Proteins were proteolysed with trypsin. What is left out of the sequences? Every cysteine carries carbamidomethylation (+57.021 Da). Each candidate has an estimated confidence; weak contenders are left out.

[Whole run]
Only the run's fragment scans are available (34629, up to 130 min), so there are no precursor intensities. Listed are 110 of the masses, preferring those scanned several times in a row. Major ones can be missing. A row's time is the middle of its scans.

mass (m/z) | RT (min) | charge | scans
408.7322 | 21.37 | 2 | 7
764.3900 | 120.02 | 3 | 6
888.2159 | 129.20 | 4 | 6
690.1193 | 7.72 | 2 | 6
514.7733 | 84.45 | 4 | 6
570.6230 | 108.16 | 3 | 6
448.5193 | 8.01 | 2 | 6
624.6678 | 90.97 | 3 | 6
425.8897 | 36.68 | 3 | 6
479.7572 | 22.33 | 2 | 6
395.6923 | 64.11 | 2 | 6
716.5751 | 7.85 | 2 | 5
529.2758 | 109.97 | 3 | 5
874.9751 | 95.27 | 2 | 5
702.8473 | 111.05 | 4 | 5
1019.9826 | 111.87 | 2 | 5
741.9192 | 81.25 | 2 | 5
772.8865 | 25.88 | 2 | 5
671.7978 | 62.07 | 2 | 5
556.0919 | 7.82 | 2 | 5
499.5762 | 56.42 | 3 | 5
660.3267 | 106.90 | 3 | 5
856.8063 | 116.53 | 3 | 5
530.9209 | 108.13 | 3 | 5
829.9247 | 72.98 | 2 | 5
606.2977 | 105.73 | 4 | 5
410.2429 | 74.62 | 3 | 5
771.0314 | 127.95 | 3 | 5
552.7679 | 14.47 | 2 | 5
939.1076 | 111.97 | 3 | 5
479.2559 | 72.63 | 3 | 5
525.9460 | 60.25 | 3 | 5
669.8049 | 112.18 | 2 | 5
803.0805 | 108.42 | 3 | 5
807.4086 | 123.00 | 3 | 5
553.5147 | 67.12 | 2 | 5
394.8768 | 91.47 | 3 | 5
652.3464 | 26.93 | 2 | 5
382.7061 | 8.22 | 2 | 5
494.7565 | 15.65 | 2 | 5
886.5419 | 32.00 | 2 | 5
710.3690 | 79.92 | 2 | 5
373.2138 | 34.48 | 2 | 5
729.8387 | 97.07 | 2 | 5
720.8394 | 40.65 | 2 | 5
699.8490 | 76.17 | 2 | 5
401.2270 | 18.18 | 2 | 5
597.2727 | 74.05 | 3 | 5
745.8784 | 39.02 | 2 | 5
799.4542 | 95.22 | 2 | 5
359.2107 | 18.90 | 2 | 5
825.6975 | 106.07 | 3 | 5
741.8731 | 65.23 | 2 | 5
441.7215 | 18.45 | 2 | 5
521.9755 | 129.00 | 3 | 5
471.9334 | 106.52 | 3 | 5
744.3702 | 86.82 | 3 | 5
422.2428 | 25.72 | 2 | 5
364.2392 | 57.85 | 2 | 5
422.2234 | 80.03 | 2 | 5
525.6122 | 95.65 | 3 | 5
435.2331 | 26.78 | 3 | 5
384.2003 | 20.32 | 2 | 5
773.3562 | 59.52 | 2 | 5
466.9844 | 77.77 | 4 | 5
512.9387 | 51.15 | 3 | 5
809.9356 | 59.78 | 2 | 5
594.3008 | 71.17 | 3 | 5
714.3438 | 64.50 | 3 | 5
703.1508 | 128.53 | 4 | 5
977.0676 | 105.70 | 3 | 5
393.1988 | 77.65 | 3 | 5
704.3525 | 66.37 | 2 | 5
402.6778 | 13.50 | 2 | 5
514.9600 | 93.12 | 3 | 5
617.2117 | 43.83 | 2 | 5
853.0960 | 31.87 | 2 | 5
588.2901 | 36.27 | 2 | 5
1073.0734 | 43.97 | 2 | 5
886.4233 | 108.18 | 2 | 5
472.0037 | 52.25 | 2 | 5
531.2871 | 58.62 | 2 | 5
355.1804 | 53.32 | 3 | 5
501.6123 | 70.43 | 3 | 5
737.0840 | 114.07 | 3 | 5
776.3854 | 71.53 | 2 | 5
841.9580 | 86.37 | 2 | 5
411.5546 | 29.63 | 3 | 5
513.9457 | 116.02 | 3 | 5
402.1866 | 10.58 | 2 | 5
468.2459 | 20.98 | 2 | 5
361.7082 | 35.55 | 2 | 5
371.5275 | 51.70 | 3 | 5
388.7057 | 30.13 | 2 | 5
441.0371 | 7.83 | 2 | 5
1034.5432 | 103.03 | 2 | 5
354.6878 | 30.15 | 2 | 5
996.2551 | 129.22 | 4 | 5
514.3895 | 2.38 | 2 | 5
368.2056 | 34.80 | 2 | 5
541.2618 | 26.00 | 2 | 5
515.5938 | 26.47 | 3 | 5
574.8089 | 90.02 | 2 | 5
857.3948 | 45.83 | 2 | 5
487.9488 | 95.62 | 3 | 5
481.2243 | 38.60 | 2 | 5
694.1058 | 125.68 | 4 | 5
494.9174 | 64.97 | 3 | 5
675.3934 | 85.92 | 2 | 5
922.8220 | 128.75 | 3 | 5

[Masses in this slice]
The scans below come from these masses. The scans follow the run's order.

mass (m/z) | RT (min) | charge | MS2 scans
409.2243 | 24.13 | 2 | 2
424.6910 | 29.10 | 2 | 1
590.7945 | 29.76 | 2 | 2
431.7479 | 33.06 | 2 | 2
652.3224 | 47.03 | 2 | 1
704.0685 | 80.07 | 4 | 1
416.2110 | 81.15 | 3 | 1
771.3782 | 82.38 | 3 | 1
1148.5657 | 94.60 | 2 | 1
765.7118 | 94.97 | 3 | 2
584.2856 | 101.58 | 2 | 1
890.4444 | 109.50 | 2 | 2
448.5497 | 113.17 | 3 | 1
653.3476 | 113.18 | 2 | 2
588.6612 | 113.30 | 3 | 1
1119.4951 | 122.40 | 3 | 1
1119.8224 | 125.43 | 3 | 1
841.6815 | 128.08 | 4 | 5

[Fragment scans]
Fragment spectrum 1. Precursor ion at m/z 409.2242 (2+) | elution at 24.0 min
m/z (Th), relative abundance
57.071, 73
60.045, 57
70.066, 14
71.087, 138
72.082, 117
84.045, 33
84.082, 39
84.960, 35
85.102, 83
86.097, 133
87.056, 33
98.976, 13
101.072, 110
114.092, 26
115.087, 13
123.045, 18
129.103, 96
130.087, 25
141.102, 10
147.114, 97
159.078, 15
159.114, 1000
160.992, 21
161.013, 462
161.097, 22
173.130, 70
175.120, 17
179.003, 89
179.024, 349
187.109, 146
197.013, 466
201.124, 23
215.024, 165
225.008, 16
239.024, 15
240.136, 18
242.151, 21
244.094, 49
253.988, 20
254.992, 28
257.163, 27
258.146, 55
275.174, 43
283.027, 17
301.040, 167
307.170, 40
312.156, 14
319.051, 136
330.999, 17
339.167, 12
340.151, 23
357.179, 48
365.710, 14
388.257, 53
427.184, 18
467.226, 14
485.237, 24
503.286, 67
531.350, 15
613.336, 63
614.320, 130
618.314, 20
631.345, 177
Peptide: SVQDLQK, probability 0.99
Fragment annotation:
m/z 60.045: a(1)
m/z 72.082: immonium V
m/z 84.045: immonium Q-NH3
m/z 84.082: immonium K-NH3
m/z 86.097: immonium L/I
m/z 101.072: immonium Q
m/z 129.103: y(1)-H2O
m/z 130.087: y(1)-NH3
m/z 147.114: y(1)
m/z 159.114: a(2)
m/z 187.109: b(2)
m/z 242.151: int. LQ
m/z 244.094: int. QD
m/z 257.163: y(2)-H2O
m/z 258.146: y(2)-NH3
m/z 275.174: y(2)
m/z 307.170: y(5)-H2O++
m/z 357.179: int. QDL
m/z 365.710: y(6)++
m/z 388.257: y(3)
m/z 485.237: int. QDLQ
m/z 503.286: y(4)
m/z 613.336: y(5)-H2O
m/z 614.320: y(5)-NH3
m/z 631.345: y(5)

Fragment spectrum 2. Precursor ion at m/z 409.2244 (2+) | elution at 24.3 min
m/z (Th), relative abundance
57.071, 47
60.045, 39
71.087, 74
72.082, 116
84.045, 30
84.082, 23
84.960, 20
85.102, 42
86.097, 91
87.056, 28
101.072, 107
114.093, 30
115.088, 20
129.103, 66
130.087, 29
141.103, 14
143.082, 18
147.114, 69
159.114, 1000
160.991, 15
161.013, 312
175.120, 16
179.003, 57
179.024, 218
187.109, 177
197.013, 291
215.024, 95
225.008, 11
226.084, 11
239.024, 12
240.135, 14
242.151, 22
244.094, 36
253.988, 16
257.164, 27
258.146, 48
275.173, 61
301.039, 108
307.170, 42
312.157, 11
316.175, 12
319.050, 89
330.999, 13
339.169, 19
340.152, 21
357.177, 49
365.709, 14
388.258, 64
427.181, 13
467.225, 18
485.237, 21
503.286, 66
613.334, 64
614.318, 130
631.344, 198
The same precursor as scan 1 and at about the same time. The peaks in common include scan 1's b(2), y(1), y(2), y(3), y(4), y(5) and y(6)++.
Peptide: SVQDLQK, probability 0.99
Fragment annotation:
m/z 60.045: a(1)
m/z 72.082: immonium V
m/z 84.045: immonium Q-NH3
m/z 84.082: immonium K-NH3
m/z 86.097: immonium L/I
m/z 101.072: immonium Q
m/z 129.103: y(1)-H2O
m/z 130.087: y(1)-NH3
m/z 147.114: y(1)
m/z 159.114: a(2)
m/z 187.109: b(2)
m/z 242.151: int. LQ
m/z 244.094: int. QD
m/z 257.164: y(2)-H2O
m/z 258.146: y(2)-NH3
m/z 275.173: y(2)
m/z 307.170: y(5)-H2O++
m/z 316.175: y(5)++
m/z 357.177: int. QDL
m/z 365.709: y(6)++
m/z 388.258: y(3)
m/z 485.237: int. QDLQ
m/z 503.286: y(4)
m/z 613.334: y(5)-H2O
m/z 614.318: y(5)-NH3
m/z 631.344: y(5)

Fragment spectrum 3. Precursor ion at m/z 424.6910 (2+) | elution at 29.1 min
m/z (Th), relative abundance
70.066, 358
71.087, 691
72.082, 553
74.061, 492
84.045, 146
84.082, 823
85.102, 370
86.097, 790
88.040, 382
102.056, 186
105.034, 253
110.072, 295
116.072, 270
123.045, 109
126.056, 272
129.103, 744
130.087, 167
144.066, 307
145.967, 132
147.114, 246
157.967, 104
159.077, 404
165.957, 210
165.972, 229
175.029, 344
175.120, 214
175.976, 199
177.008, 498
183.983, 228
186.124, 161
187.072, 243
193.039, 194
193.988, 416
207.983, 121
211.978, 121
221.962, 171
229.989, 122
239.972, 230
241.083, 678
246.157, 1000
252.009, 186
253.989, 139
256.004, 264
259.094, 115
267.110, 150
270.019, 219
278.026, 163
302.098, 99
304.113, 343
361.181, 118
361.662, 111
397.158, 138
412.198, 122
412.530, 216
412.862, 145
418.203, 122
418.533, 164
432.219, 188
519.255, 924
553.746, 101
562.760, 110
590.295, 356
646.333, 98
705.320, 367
Peptide: [Acetyl]-TDASADAR, probability 0.99
Fragment annotation:
m/z 74.061: immonium T
m/z 88.040: immonium D
m/z 116.072: a(1)
m/z 144.066: b(1)
m/z 175.120: y(1)
m/z 241.083: b(2)-H2O
m/z 246.157: y(2)
m/z 259.094: b(2)
m/z 361.181: y(3)
m/z 432.219: y(4)
m/z 519.255: y(5)
m/z 590.295: y(6)
m/z 705.320: y(7)

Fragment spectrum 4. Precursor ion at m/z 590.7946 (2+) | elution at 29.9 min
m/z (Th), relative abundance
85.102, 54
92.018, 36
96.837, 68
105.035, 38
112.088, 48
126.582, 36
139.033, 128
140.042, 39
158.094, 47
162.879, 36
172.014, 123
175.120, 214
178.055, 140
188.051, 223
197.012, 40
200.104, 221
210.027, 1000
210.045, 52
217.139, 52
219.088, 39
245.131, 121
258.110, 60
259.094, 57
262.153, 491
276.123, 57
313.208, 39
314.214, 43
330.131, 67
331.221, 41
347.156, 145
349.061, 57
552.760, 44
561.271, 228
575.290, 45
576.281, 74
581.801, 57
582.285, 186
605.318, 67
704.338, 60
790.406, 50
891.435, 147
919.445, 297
Peptide: unassigned

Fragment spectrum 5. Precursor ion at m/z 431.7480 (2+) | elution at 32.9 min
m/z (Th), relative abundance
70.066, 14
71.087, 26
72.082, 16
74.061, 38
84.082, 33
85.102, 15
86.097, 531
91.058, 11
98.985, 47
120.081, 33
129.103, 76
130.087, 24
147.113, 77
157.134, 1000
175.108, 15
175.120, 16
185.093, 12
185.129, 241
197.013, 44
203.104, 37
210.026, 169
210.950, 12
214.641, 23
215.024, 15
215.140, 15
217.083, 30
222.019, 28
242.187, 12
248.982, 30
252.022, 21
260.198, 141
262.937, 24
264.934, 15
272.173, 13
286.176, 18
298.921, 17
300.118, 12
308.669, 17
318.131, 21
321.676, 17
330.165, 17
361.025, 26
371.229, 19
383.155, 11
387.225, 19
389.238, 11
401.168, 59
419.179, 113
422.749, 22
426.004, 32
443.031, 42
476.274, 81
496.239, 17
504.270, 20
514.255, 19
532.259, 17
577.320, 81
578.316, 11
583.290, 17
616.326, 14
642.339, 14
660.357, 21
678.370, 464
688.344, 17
Peptide: AITTSEIK, probability 0.99
Fragment annotation:
m/z 74.061: immonium T
m/z 84.082: immonium K-NH3
m/z 86.097: immonium L/I
m/z 129.103: y(1)-H2O
m/z 130.087: y(1)-NH3
m/z 147.113: y(1)
m/z 157.134: a(2)
m/z 175.108: int. TT-CO
m/z 185.093: int. TT-H2O
m/z 185.129: b(2)
m/z 203.104: int. TT
m/z 215.140: int. IT
m/z 217.083: int. SE
m/z 242.187: y(2)-H2O
m/z 260.198: y(2)
m/z 286.176: b(3)
m/z 300.118: int. TSE-H2O
m/z 318.131: int. TSE
m/z 330.165: int. SEI
m/z 371.229: y(3)-H2O
m/z 387.225: b(4)
m/z 389.238: y(3)
m/z 419.179: int. TTSE
m/z 422.749: precursor-H2O++
m/z 476.274: y(4)
m/z 577.320: y(5)
m/z 660.357: y(6)-H2O
m/z 678.370: y(6)

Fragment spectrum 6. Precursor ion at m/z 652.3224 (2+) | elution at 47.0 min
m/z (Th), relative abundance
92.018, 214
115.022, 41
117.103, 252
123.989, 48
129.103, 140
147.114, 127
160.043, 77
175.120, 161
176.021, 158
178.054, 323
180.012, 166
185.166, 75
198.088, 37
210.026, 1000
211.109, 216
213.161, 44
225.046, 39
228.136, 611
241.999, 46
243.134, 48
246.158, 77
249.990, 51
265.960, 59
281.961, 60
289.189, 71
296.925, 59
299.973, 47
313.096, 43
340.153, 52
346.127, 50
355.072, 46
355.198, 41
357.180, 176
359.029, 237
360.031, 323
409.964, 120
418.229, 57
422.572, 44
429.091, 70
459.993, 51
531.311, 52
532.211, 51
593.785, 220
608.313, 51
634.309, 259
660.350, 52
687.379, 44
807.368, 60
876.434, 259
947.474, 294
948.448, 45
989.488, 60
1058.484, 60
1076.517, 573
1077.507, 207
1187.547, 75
Peptide: VQEASEELEAAK, probability 0.99
Fragment annotation:
m/z 129.103: y(1)-H2O
m/z 147.114: y(1)
m/z 211.109: b(2)-NH3
m/z 228.136: b(2)
m/z 289.189: y(3)
m/z 340.153: b(3)-NH3
m/z 346.127: int. SEE
m/z 357.180: b(3)
m/z 418.229: y(4)
m/z 531.311: y(5)
m/z 593.785: y(11)-H2O++
m/z 876.434: y(8)
m/z 947.474: y(9)
m/z 1076.517: y(10)
m/z 1187.547: y(11)-NH3

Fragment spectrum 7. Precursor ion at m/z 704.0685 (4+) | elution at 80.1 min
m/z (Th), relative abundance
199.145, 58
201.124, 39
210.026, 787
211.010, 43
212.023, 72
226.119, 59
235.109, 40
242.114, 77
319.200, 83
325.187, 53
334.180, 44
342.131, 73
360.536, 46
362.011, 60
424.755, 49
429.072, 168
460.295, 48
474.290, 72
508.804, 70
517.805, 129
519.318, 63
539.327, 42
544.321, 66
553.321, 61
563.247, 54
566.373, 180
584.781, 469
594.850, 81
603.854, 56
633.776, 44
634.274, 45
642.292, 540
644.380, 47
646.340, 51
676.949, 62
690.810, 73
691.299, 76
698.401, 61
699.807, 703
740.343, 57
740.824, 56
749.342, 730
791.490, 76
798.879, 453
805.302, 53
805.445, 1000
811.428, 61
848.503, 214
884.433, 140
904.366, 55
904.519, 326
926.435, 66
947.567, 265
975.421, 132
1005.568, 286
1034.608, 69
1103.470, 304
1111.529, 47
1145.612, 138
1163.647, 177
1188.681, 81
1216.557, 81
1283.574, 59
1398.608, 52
Peptide: no reliable match

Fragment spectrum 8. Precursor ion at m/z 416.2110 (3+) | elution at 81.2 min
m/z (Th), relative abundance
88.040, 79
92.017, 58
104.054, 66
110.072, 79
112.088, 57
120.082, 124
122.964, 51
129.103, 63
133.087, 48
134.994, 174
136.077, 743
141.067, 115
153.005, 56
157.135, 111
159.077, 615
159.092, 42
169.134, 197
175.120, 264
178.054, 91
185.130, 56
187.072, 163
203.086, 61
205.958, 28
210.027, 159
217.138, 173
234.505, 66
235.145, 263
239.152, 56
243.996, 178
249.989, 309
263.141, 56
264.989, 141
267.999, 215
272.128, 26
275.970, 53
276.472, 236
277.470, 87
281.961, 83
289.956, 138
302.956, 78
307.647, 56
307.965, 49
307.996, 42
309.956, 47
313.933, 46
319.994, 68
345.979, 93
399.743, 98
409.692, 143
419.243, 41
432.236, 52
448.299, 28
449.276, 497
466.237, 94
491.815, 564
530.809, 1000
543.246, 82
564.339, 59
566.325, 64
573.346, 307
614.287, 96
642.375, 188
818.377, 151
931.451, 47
Peptide: IMALGFAHACR, probability 0.90
Fragment annotation:
m/z 104.054: immonium M
m/z 110.072: immonium H
m/z 112.088: immonium R-NH3
m/z 120.082: immonium F
m/z 175.120: y(1)
m/z 217.138: a(2)
m/z 272.128: y(4)++
m/z 307.647: y(5)++
m/z 409.692: y(7)++
m/z 466.237: y(8)++
m/z 543.246: y(4)
m/z 614.287: y(5)
m/z 818.377: y(7)

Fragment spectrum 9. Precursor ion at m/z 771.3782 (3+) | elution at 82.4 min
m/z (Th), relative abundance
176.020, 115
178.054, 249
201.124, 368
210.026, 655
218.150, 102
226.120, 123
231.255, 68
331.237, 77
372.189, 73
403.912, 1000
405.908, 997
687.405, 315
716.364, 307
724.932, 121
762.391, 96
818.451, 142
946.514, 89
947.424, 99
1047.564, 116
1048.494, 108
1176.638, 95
Peptide: DIM[Oxidation]SEGKTEVGTTQMGDAIIAK as its M+1 isotope, probability 0.90
Fragment annotation:
m/z 201.124: a(2)
m/z 218.150: y(2)
m/z 331.237: y(3)
m/z 687.405: y(7)
m/z 818.451: y(8)
m/z 946.514: y(9)
m/z 1047.564: y(10)

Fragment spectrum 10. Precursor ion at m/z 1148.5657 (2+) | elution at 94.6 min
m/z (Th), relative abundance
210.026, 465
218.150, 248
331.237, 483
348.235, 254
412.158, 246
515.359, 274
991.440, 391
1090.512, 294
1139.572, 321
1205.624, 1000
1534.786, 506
Peptide: DIMSEGKTEVGTTQMGDAIIAK as its M+1 isotope, probability 0.90
Fragment annotation:
m/z 218.150: y(2)
m/z 331.237: y(3)
m/z 515.359: y(5)
m/z 991.440: b(9)
m/z 1090.512: b(10)
m/z 1205.624: y(12)
m/z 1534.786: y(15)

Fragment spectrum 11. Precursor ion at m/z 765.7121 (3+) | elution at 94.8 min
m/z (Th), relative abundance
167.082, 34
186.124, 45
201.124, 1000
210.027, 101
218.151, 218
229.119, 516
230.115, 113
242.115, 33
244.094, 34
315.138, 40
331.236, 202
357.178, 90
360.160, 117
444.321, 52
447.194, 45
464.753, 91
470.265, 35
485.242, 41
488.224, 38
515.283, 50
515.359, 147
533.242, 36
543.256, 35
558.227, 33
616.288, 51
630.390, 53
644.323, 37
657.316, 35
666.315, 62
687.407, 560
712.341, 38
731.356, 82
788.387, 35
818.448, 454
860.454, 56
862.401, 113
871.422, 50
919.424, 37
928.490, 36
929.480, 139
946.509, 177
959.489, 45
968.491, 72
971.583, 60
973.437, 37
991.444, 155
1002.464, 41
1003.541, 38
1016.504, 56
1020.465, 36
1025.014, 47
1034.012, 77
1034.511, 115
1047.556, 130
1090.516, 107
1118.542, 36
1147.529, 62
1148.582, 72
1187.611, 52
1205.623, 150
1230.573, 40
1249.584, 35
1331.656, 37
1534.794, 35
Peptide: DIMSEGKTEVGTTQMGDAIIAK, probability 0.99
Fragment annotation:
m/z 186.124: int. GK
m/z 201.124: a(2)
m/z 218.151: y(2)
m/z 229.119: b(2)
m/z 230.115: int. TQ
m/z 244.094: int. GDA
m/z 331.236: y(3)
m/z 357.178: int. GDAI
m/z 360.160: b(3)
m/z 444.321: y(4)
m/z 447.194: b(4)
m/z 464.753: y(9)-H2O++
m/z 515.359: y(5)
m/z 558.227: b(5)-H2O
m/z 616.288: b(12)-NH3++
m/z 630.390: y(6)
m/z 666.315: b(13)-H2O++
m/z 687.407: y(7)
m/z 818.448: y(8)
m/z 860.454: y(17)++
m/z 862.401: b(8)
m/z 928.490: y(9)-H2O
m/z 929.480: y(9)-NH3
m/z 946.509: y(9)
m/z 959.489: y(19)-H2O++
m/z 968.491: y(19)++
m/z 973.437: b(9)-H2O
m/z 991.444: b(9)
m/z 1025.014: y(20)-H2O++
m/z 1034.012: y(20)++
m/z 1034.511: y(20)++ M+1
m/z 1047.556: y(10)
m/z 1090.516: b(10)
m/z 1147.529: b(11)
m/z 1187.611: y(12)-H2O
m/z 1205.623: y(12)
m/z 1230.573: b(12)-H2O
m/z 1534.794: y(15)

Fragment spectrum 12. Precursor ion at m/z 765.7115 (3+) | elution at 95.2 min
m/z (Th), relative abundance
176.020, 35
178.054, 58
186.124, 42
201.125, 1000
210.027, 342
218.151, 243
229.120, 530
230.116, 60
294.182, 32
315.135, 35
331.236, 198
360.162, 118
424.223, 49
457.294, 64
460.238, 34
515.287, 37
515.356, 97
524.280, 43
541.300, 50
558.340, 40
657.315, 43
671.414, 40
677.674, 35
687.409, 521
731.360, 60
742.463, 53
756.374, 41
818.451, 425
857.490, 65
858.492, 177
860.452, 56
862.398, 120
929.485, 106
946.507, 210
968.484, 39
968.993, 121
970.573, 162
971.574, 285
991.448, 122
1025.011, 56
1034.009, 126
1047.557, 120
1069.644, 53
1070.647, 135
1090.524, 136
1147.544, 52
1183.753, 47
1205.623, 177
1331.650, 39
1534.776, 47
Same precursor as scan 11 and at about the same time. The peaks in common include scan 11's y(8), y(9), y(10), y(12), y(15), y(17)++, y(19)++ and y(20)++.
Peptide: DIMSEGKTEVGTTQMGDAIIAK, probability 0.99
Fragment annotation:
m/z 186.124: int. GK
m/z 201.125: a(2)
m/z 218.151: y(2)
m/z 229.120: b(2)
m/z 230.116: int. TQ
m/z 331.236: y(3)
m/z 360.162: b(3)
m/z 515.356: y(5)
m/z 524.280: y(10)++
m/z 687.409: y(7)
m/z 818.451: y(8)
m/z 860.452: y(17)++
m/z 862.398: b(8)
m/z 929.485: y(9)-NH3
m/z 946.507: y(9)
m/z 968.484: y(19)++
m/z 991.448: b(9)
m/z 1025.011: y(20)-H2O++
m/z 1034.009: y(20)++
m/z 1047.557: y(10)
m/z 1090.524: b(10)
m/z 1147.544: b(11)
m/z 1205.623: y(12)
m/z 1534.776: y(15)

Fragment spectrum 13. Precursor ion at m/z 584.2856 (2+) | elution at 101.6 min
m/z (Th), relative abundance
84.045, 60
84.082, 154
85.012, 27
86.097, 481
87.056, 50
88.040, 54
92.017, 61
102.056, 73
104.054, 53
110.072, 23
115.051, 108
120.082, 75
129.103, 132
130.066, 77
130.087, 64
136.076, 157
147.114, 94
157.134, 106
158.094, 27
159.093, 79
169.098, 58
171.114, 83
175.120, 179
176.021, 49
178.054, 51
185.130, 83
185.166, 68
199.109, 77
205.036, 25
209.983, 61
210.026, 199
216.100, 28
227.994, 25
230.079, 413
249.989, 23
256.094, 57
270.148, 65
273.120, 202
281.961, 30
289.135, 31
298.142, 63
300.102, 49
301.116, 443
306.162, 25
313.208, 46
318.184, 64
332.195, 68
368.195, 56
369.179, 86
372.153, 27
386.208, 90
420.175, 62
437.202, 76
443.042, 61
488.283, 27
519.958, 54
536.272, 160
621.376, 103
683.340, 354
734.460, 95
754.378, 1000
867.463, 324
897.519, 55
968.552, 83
Peptide: GGDAIAFVMMR, probability 0.99
Fragment annotation:
m/z 86.097: immonium L/I
m/z 87.056: a(2)
m/z 88.040: immonium D
m/z 104.054: immonium M
m/z 115.051: b(2)
m/z 120.082: immonium F
m/z 157.134: int. AI-CO
m/z 158.094: y(1)-NH3
m/z 175.120: y(1)
m/z 185.130: int. AI
m/z 230.079: b(3)
m/z 273.120: a(4)
m/z 289.135: y(2)-NH3
m/z 301.116: b(4)
m/z 306.162: y(2)
m/z 318.184: int. AFV
m/z 369.179: y(6)-NH3++
m/z 420.175: y(3)-NH3
m/z 437.202: y(3)
m/z 536.272: y(4)
m/z 683.340: y(5)
m/z 754.378: y(6)
m/z 867.463: y(7)

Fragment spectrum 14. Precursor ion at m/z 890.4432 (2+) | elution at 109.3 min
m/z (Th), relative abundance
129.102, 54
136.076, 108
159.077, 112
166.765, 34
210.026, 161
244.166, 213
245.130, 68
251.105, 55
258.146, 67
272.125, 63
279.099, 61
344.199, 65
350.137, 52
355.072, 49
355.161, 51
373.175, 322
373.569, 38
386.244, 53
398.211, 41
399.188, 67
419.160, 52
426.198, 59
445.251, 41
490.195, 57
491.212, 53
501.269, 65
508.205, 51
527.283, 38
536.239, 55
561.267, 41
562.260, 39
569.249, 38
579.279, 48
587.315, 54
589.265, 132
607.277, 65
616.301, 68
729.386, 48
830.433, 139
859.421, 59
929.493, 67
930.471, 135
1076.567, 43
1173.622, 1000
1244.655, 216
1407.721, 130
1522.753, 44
Peptide: no reliable match

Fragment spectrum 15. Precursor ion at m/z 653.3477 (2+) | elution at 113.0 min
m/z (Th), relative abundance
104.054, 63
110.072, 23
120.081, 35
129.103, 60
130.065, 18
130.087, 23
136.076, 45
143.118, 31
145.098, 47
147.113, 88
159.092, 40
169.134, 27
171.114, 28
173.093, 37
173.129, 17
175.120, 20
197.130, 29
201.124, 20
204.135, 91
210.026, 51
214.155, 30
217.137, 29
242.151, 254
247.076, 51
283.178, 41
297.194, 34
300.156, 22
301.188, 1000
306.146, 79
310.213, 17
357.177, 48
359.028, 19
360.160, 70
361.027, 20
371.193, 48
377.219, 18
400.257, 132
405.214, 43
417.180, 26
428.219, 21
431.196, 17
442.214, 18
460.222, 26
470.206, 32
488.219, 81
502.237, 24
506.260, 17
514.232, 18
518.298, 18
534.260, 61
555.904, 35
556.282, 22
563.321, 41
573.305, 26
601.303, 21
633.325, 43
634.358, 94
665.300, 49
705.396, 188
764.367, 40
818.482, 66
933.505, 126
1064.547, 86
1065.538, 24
Peptide: AGIMDIAAYVPGK, probability 0.99
Fragment annotation:
m/z 104.054: immonium M
m/z 129.103: y(1)-H2O
m/z 130.087: y(1)-NH3
m/z 136.076: immonium Y
m/z 143.118: int. GI-CO
m/z 147.113: y(1)
m/z 169.134: int. VP-CO
m/z 171.114: int. GI
m/z 197.130: int. VP
m/z 204.135: y(2)
m/z 214.155: a(3)
m/z 242.151: b(3)
m/z 247.076: int. MD
m/z 283.178: y(3)-H2O
m/z 300.156: int. DIA
m/z 301.188: y(3)
m/z 306.146: int. AAY
m/z 360.160: int. IMD
m/z 371.193: int. DIAA
m/z 400.257: y(4)
m/z 405.214: int. AAYV
m/z 417.180: int. GIMD
m/z 431.196: int. MDIA
m/z 460.222: a(5)
m/z 470.206: b(5)-H2O
m/z 488.219: b(5)
m/z 563.321: y(5)
m/z 573.305: a(6)
m/z 601.303: b(6)
m/z 634.358: y(6)
m/z 705.396: y(7)
m/z 818.482: y(8)
m/z 933.505: y(9)
m/z 1064.547: y(10)

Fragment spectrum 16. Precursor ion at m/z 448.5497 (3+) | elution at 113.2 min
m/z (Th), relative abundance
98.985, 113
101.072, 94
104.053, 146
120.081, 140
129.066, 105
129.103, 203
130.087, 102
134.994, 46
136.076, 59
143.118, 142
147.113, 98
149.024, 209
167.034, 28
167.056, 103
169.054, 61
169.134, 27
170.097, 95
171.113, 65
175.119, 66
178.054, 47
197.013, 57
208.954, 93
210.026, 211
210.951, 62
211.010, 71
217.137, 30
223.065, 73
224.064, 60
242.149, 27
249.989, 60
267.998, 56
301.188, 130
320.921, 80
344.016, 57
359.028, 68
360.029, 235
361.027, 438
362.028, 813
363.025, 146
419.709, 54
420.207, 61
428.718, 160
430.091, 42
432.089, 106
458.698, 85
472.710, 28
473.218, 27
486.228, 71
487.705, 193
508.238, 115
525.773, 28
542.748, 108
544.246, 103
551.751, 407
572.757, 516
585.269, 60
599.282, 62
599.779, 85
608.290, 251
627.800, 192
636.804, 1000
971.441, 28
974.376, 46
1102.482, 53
Relative to scan 15, this peptide measures about 37.95 Da heavier. Shared peaks include scan 15's b(3), y(1) and y(3). Moved by the same mass: scan 15's y(9) to 971.441, y(10) to 1102.482.
Peptide: AGIMDIAAYVPGK, carrying a calcium ion in place of two protons (+37.947 Da) at an undetermined site, probability 0.90
Fragment annotation:
m/z 101.072: a(2)
m/z 104.053: immonium M
m/z 129.066: b(2)
m/z 129.103: y(1)-H2O
m/z 130.087: y(1)-NH3
m/z 136.076: immonium Y
m/z 147.113: y(1)
m/z 242.149: b(3)
m/z 301.188: y(3)
m/z 486.228: y(9)++
m/z 542.748: y(10)-H2O++
m/z 551.751: y(10)++
m/z 599.282: y(11)-H2O++
m/z 599.779: y(11)-NH3++
m/z 608.290: y(11)++
m/z 627.800: y(12)-H2O++
m/z 636.804: y(12)++
m/z 971.441: y(9)
m/z 1102.482: y(10)

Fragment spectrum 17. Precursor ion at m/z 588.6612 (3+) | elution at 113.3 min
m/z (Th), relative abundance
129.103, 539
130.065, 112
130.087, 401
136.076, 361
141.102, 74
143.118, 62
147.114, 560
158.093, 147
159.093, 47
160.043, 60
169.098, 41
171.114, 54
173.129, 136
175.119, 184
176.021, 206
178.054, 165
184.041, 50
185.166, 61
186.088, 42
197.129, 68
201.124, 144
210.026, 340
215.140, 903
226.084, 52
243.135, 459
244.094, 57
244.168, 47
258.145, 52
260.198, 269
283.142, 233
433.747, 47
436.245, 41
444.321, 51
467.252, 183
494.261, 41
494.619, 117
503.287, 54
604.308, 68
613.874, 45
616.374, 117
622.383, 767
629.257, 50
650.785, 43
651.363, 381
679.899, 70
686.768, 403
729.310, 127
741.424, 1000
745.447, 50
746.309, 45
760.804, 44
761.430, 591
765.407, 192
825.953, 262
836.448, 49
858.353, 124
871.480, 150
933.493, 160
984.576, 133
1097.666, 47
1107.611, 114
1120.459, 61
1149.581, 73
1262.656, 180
Peptide: IEYDPNRTAFIALIK, probability 0.50; alternatively LEYDPNRTAFIALIK, probability 0.50
The sequence fits with Ile and with Leu.
Fragment annotation, assuming the first:
m/z 129.103: y(1)-H2O
m/z 130.087: y(1)-NH3
m/z 136.076: immonium Y
m/z 147.114: y(1)
m/z 215.140: a(2)
m/z 243.135: b(2)
m/z 260.198: y(2)
m/z 444.321: y(4)
m/z 613.874: y(11)-NH3++
m/z 622.383: y(11)++
m/z 679.899: y(12)++
m/z 761.430: y(13)++
m/z 825.953: y(14)++

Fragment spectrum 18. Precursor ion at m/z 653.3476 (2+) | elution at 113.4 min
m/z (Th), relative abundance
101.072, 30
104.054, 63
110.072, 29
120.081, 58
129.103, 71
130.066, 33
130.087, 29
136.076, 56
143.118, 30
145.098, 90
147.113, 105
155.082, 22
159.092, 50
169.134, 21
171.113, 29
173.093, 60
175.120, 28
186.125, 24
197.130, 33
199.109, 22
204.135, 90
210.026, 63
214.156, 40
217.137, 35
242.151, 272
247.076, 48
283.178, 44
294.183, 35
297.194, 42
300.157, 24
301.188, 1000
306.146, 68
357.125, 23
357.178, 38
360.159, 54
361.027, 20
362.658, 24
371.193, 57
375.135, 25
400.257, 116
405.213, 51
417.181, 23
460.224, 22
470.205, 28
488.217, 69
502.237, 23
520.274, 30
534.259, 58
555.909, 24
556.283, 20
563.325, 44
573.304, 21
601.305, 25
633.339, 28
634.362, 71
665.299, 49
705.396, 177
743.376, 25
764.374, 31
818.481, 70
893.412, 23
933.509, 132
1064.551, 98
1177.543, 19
The same precursor as scan 15 and at about the same time. Shared peaks include scan 15's y(3), y(4), y(5), y(6), y(7), y(8), y(9) and y(10).
Peptide: AGIMDIAAYVPGK, probability 0.99
Fragment annotation:
m/z 101.072: a(2)
m/z 104.054: immonium M
m/z 129.103: y(1)-H2O
m/z 130.087: y(1)-NH3
m/z 136.076: immonium Y
m/z 143.118: int. GI-CO
m/z 147.113: y(1)
m/z 155.082: int. PG
m/z 169.134: int. VP-CO
m/z 171.113: int. GI
m/z 186.125: y(2)-H2O
m/z 197.130: int. VP
m/z 204.135: y(2)
m/z 214.156: a(3)
m/z 242.151: b(3)
m/z 247.076: int. MD
m/z 283.178: y(3)-H2O
m/z 300.157: int. DIA
m/z 301.188: y(3)
m/z 306.146: int. AAY
m/z 360.159: int. IMD
m/z 371.193: int. DIAA
m/z 400.257: y(4)
m/z 405.213: int. AAYV
m/z 417.181: int. GIMD
m/z 460.224: a(5)
m/z 470.205: b(5)-H2O
m/z 488.217: b(5)
m/z 563.325: y(5)
m/z 601.305: b(6)
m/z 634.362: y(6)
m/z 705.396: y(7)
m/z 743.376: b(8)
m/z 818.481: y(8)
m/z 933.509: y(9)
m/z 1064.551: y(10)

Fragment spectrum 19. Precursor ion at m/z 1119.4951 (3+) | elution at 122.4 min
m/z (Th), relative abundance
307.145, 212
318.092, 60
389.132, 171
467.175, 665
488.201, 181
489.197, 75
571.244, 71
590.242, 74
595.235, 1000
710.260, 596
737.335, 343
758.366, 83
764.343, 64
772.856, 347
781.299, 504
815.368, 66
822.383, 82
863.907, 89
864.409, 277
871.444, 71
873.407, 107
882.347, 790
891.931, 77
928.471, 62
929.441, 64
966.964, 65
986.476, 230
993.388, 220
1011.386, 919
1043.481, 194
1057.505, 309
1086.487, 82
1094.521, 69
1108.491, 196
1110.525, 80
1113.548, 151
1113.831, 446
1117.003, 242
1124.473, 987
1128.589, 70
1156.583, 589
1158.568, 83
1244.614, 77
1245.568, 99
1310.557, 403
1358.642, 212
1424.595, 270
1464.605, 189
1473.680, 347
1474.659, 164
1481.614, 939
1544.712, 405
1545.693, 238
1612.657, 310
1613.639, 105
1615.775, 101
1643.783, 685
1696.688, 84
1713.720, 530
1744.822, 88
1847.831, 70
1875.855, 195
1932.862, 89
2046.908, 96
Peptide: LDMANGRLDAVSDDAVTMGNWLETADGACCK, probability 0.99
Fragment annotation:
m/z 307.145: y(2)
m/z 318.092: int. SDD
m/z 389.132: int. SDDA
m/z 467.175: y(3)
m/z 595.235: y(5)
m/z 710.260: y(6)
m/z 737.335: b(14)++
m/z 758.366: b(7)
m/z 764.343: b(15)-NH3++
m/z 772.856: b(15)++
m/z 781.299: y(7)
m/z 822.383: b(16)++
m/z 863.907: b(17)-H2O++
m/z 864.409: b(17)-NH3++
m/z 871.444: b(8)
m/z 882.347: y(8)
m/z 929.441: b(18)-H2O++
m/z 986.476: b(9)
m/z 993.388: y(9)-H2O
m/z 1011.386: y(9)
m/z 1057.505: b(10)
m/z 1108.491: b(21)-NH3++
m/z 1113.831: precursor-NH3+++
m/z 1117.003: b(21)++
m/z 1124.473: y(10)
m/z 1128.589: a(11)
m/z 1156.583: b(11)
m/z 1310.557: y(11)
m/z 1358.642: b(13)
m/z 1424.595: y(12)
m/z 1464.605: y(13)-NH3
m/z 1473.680: b(14)
m/z 1481.614: y(13)
m/z 1544.712: b(15)
m/z 1612.657: y(14)
m/z 1615.775: a(16)
m/z 1643.783: b(16)
m/z 1696.688: y(15)-NH3
m/z 1713.720: y(15)
m/z 1744.822: b(17)
m/z 1875.855: b(18)
m/z 1932.862: b(19)
m/z 2046.908: b(20)

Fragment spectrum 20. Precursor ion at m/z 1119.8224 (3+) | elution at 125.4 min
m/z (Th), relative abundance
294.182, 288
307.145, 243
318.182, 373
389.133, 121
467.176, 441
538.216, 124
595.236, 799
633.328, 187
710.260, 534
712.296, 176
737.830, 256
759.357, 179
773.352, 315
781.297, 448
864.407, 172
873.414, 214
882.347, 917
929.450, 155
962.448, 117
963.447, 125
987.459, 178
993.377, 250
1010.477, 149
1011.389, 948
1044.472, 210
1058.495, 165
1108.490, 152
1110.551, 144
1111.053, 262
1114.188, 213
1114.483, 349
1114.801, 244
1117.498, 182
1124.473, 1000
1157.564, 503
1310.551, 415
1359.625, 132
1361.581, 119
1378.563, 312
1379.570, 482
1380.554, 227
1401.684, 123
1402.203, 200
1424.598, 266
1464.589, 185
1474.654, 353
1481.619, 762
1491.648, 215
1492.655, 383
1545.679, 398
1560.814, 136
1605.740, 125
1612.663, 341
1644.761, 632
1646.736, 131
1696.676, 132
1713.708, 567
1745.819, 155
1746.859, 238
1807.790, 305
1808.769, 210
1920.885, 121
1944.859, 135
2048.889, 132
Compared with scan 19, this peptide measures about 0.98 Da heavier. Shared peaks include that scan's y(8), y(9), y(10), y(11), y(12), y(13), y(14) and y(15). Moved by the same mass: that scan's b(9) to 987.459, b(10) to 1058.495, b(11) to 1157.564, b(13) to 1359.625, b(14) to 1474.654.
Peptide: LDMAN[Deamidated]GRLDAVSDDAVTMGNWLETADGACCK, probability 0.90
Fragment annotation:
m/z 307.145: y(2)
m/z 389.133: int. SDDA
m/z 467.176: y(3)
m/z 538.216: y(4)
m/z 595.236: y(5)
m/z 710.260: y(6)
m/z 737.830: b(14)++
m/z 773.352: b(15)++
m/z 781.297: y(7)
m/z 864.407: b(17)-H2O++
m/z 873.414: b(17)++
m/z 882.347: y(8)
m/z 987.459: b(9)
m/z 993.377: y(9)-H2O
m/z 1011.389: y(9)
m/z 1058.495: b(10)
m/z 1108.490: b(21)-H2O++
m/z 1117.498: b(21)++
m/z 1124.473: y(10)
m/z 1157.564: b(11)
m/z 1310.551: y(11)
m/z 1359.625: b(13)
m/z 1424.598: y(12)
m/z 1464.589: y(13)-NH3
m/z 1474.654: b(14)
m/z 1481.619: y(13)
m/z 1545.679: b(15)
m/z 1612.663: y(14)
m/z 1644.761: b(16)
m/z 1696.676: y(15)-NH3
m/z 1713.708: y(15)
m/z 1745.819: b(17)

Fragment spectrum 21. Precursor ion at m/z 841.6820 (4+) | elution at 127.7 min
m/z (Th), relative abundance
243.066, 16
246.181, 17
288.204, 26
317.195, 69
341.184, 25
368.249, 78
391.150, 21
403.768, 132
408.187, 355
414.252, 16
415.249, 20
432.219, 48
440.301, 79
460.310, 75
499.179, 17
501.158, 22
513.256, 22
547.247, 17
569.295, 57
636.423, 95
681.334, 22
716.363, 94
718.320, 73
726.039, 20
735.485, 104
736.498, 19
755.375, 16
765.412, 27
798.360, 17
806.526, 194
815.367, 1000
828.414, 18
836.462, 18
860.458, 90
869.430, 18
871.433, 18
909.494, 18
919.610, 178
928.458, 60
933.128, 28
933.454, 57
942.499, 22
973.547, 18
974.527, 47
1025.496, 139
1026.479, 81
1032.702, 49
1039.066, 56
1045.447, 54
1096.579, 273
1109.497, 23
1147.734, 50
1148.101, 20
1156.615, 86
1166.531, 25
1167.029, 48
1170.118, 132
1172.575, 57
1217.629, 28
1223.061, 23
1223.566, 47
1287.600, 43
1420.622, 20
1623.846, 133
Peptide: RLGIPVVAIIDSNCDPDKIDFPIPGNDDAAR, probability 0.99
Fragment annotation:
m/z 317.195: y(3)
m/z 341.184: int. PDK
m/z 368.249: b(7)++
m/z 403.768: b(8)++
m/z 408.187: y(8)++
m/z 432.219: y(4)
m/z 440.301: b(4)
m/z 460.310: b(9)++
m/z 499.179: int. PGNDD
m/z 513.256: y(10)++
m/z 547.247: y(5)
m/z 569.295: int. PDKID
m/z 636.423: b(6)
m/z 716.363: int. PDKIDF
m/z 718.320: y(7)
m/z 735.485: b(7)
m/z 806.526: b(8)
m/z 815.367: y(8)
m/z 919.610: b(9)
m/z 928.458: y(9)
m/z 1025.496: y(10)
m/z 1032.702: b(10)
m/z 1039.066: b(19)++
m/z 1096.579: b(20)++
m/z 1147.734: b(11)
m/z 1166.531: y(21)++
m/z 1167.029: y(21)++ M+1
m/z 1170.118: b(21)++
m/z 1172.575: y(11)
m/z 1223.061: y(22)++
m/z 1223.566: y(22)++ M+1
m/z 1287.600: y(12)
m/z 1623.846: b(15)

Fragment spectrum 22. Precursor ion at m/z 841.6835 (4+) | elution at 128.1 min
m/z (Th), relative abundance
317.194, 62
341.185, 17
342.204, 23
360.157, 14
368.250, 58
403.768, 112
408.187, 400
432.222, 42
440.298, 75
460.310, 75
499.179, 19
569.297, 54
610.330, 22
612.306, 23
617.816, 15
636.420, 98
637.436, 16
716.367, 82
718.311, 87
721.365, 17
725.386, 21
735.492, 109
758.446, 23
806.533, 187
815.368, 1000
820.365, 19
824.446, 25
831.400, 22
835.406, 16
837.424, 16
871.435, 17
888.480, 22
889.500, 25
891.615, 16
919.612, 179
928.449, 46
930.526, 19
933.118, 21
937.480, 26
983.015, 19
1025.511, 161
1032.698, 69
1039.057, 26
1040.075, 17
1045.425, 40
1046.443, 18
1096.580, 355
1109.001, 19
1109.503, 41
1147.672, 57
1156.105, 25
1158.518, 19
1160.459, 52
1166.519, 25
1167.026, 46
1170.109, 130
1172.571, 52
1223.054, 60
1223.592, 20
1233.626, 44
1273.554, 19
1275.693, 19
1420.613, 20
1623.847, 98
Same precursor as scan 21 and at about the same time. Recurring here: that scan's y(7), y(8), y(8)++, y(9), y(10), y(11), y(21)++ and y(22)++.
Peptide: RLGIPVVAIIDSNCDPDKIDFPIPGNDDAAR, probability 0.99
Fragment annotation:
m/z 317.194: y(3)
m/z 341.185: int. PDK
m/z 342.204: int. IID
m/z 360.157: int. DFP
m/z 368.250: b(7)++
m/z 403.768: b(8)++
m/z 408.187: y(8)++
m/z 432.222: y(4)
m/z 440.298: b(4)
m/z 460.310: b(9)++
m/z 499.179: int. PGNDD
m/z 569.297: int. PDKID
m/z 636.420: b(6)
m/z 716.367: int. PDKIDF
m/z 718.311: y(7)
m/z 735.492: b(7)
m/z 806.533: b(8)
m/z 815.368: y(8)
m/z 837.424: precursor-NH3++++
m/z 891.615: a(9)
m/z 919.612: b(9)
m/z 928.449: y(9)
m/z 1025.511: y(10)
m/z 1032.698: b(10)
m/z 1039.057: b(19)++
m/z 1096.580: b(20)++
m/z 1109.001: y(20)++
m/z 1109.503: y(20)++ M+1
m/z 1166.519: y(21)++
m/z 1167.026: y(21)++ M+1
m/z 1170.109: b(21)++
m/z 1172.571: y(11)
m/z 1223.054: y(22)++
m/z 1623.847: b(15)

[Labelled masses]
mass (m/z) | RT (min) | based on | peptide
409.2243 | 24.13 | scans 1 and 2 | SVQDLQK
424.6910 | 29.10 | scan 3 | [Acetyl]-TDASADAR
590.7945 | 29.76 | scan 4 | unassigned
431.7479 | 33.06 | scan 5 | AITTSEIK
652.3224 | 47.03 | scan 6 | VQEASEELEAAK
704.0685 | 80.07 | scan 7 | unassigned
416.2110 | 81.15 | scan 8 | IMALGFAHACR
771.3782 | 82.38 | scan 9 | DIM[Oxidation]SEGKTEVGTTQMGDAIIAK as its M+1 isotope
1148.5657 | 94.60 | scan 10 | DIMSEGKTEVGTTQMGDAIIAK as its M+1 isotope
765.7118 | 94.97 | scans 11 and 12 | DIMSEGKTEVGTTQMGDAIIAK
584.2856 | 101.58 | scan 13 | GGDAIAFVMMR
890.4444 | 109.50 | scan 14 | unassigned
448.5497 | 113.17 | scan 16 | AGIMDIAAYVPGK plus a calcium ion in place of two protons (+37.947 Da), site not determined
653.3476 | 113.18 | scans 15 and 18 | AGIMDIAAYVPGK
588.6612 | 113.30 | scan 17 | IEYDPNRTAFIALIK (I or L uncertain)
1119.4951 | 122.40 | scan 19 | LDMANGRLDAVSDDAVTMGNWLETADGACCK
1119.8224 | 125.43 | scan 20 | LDMAN[Deamidated]GRLDAVSDDAVTMGNWLETADGACCK
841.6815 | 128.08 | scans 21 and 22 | RLGIPVVAIIDSNCDPDKIDFPIPGNDDAAR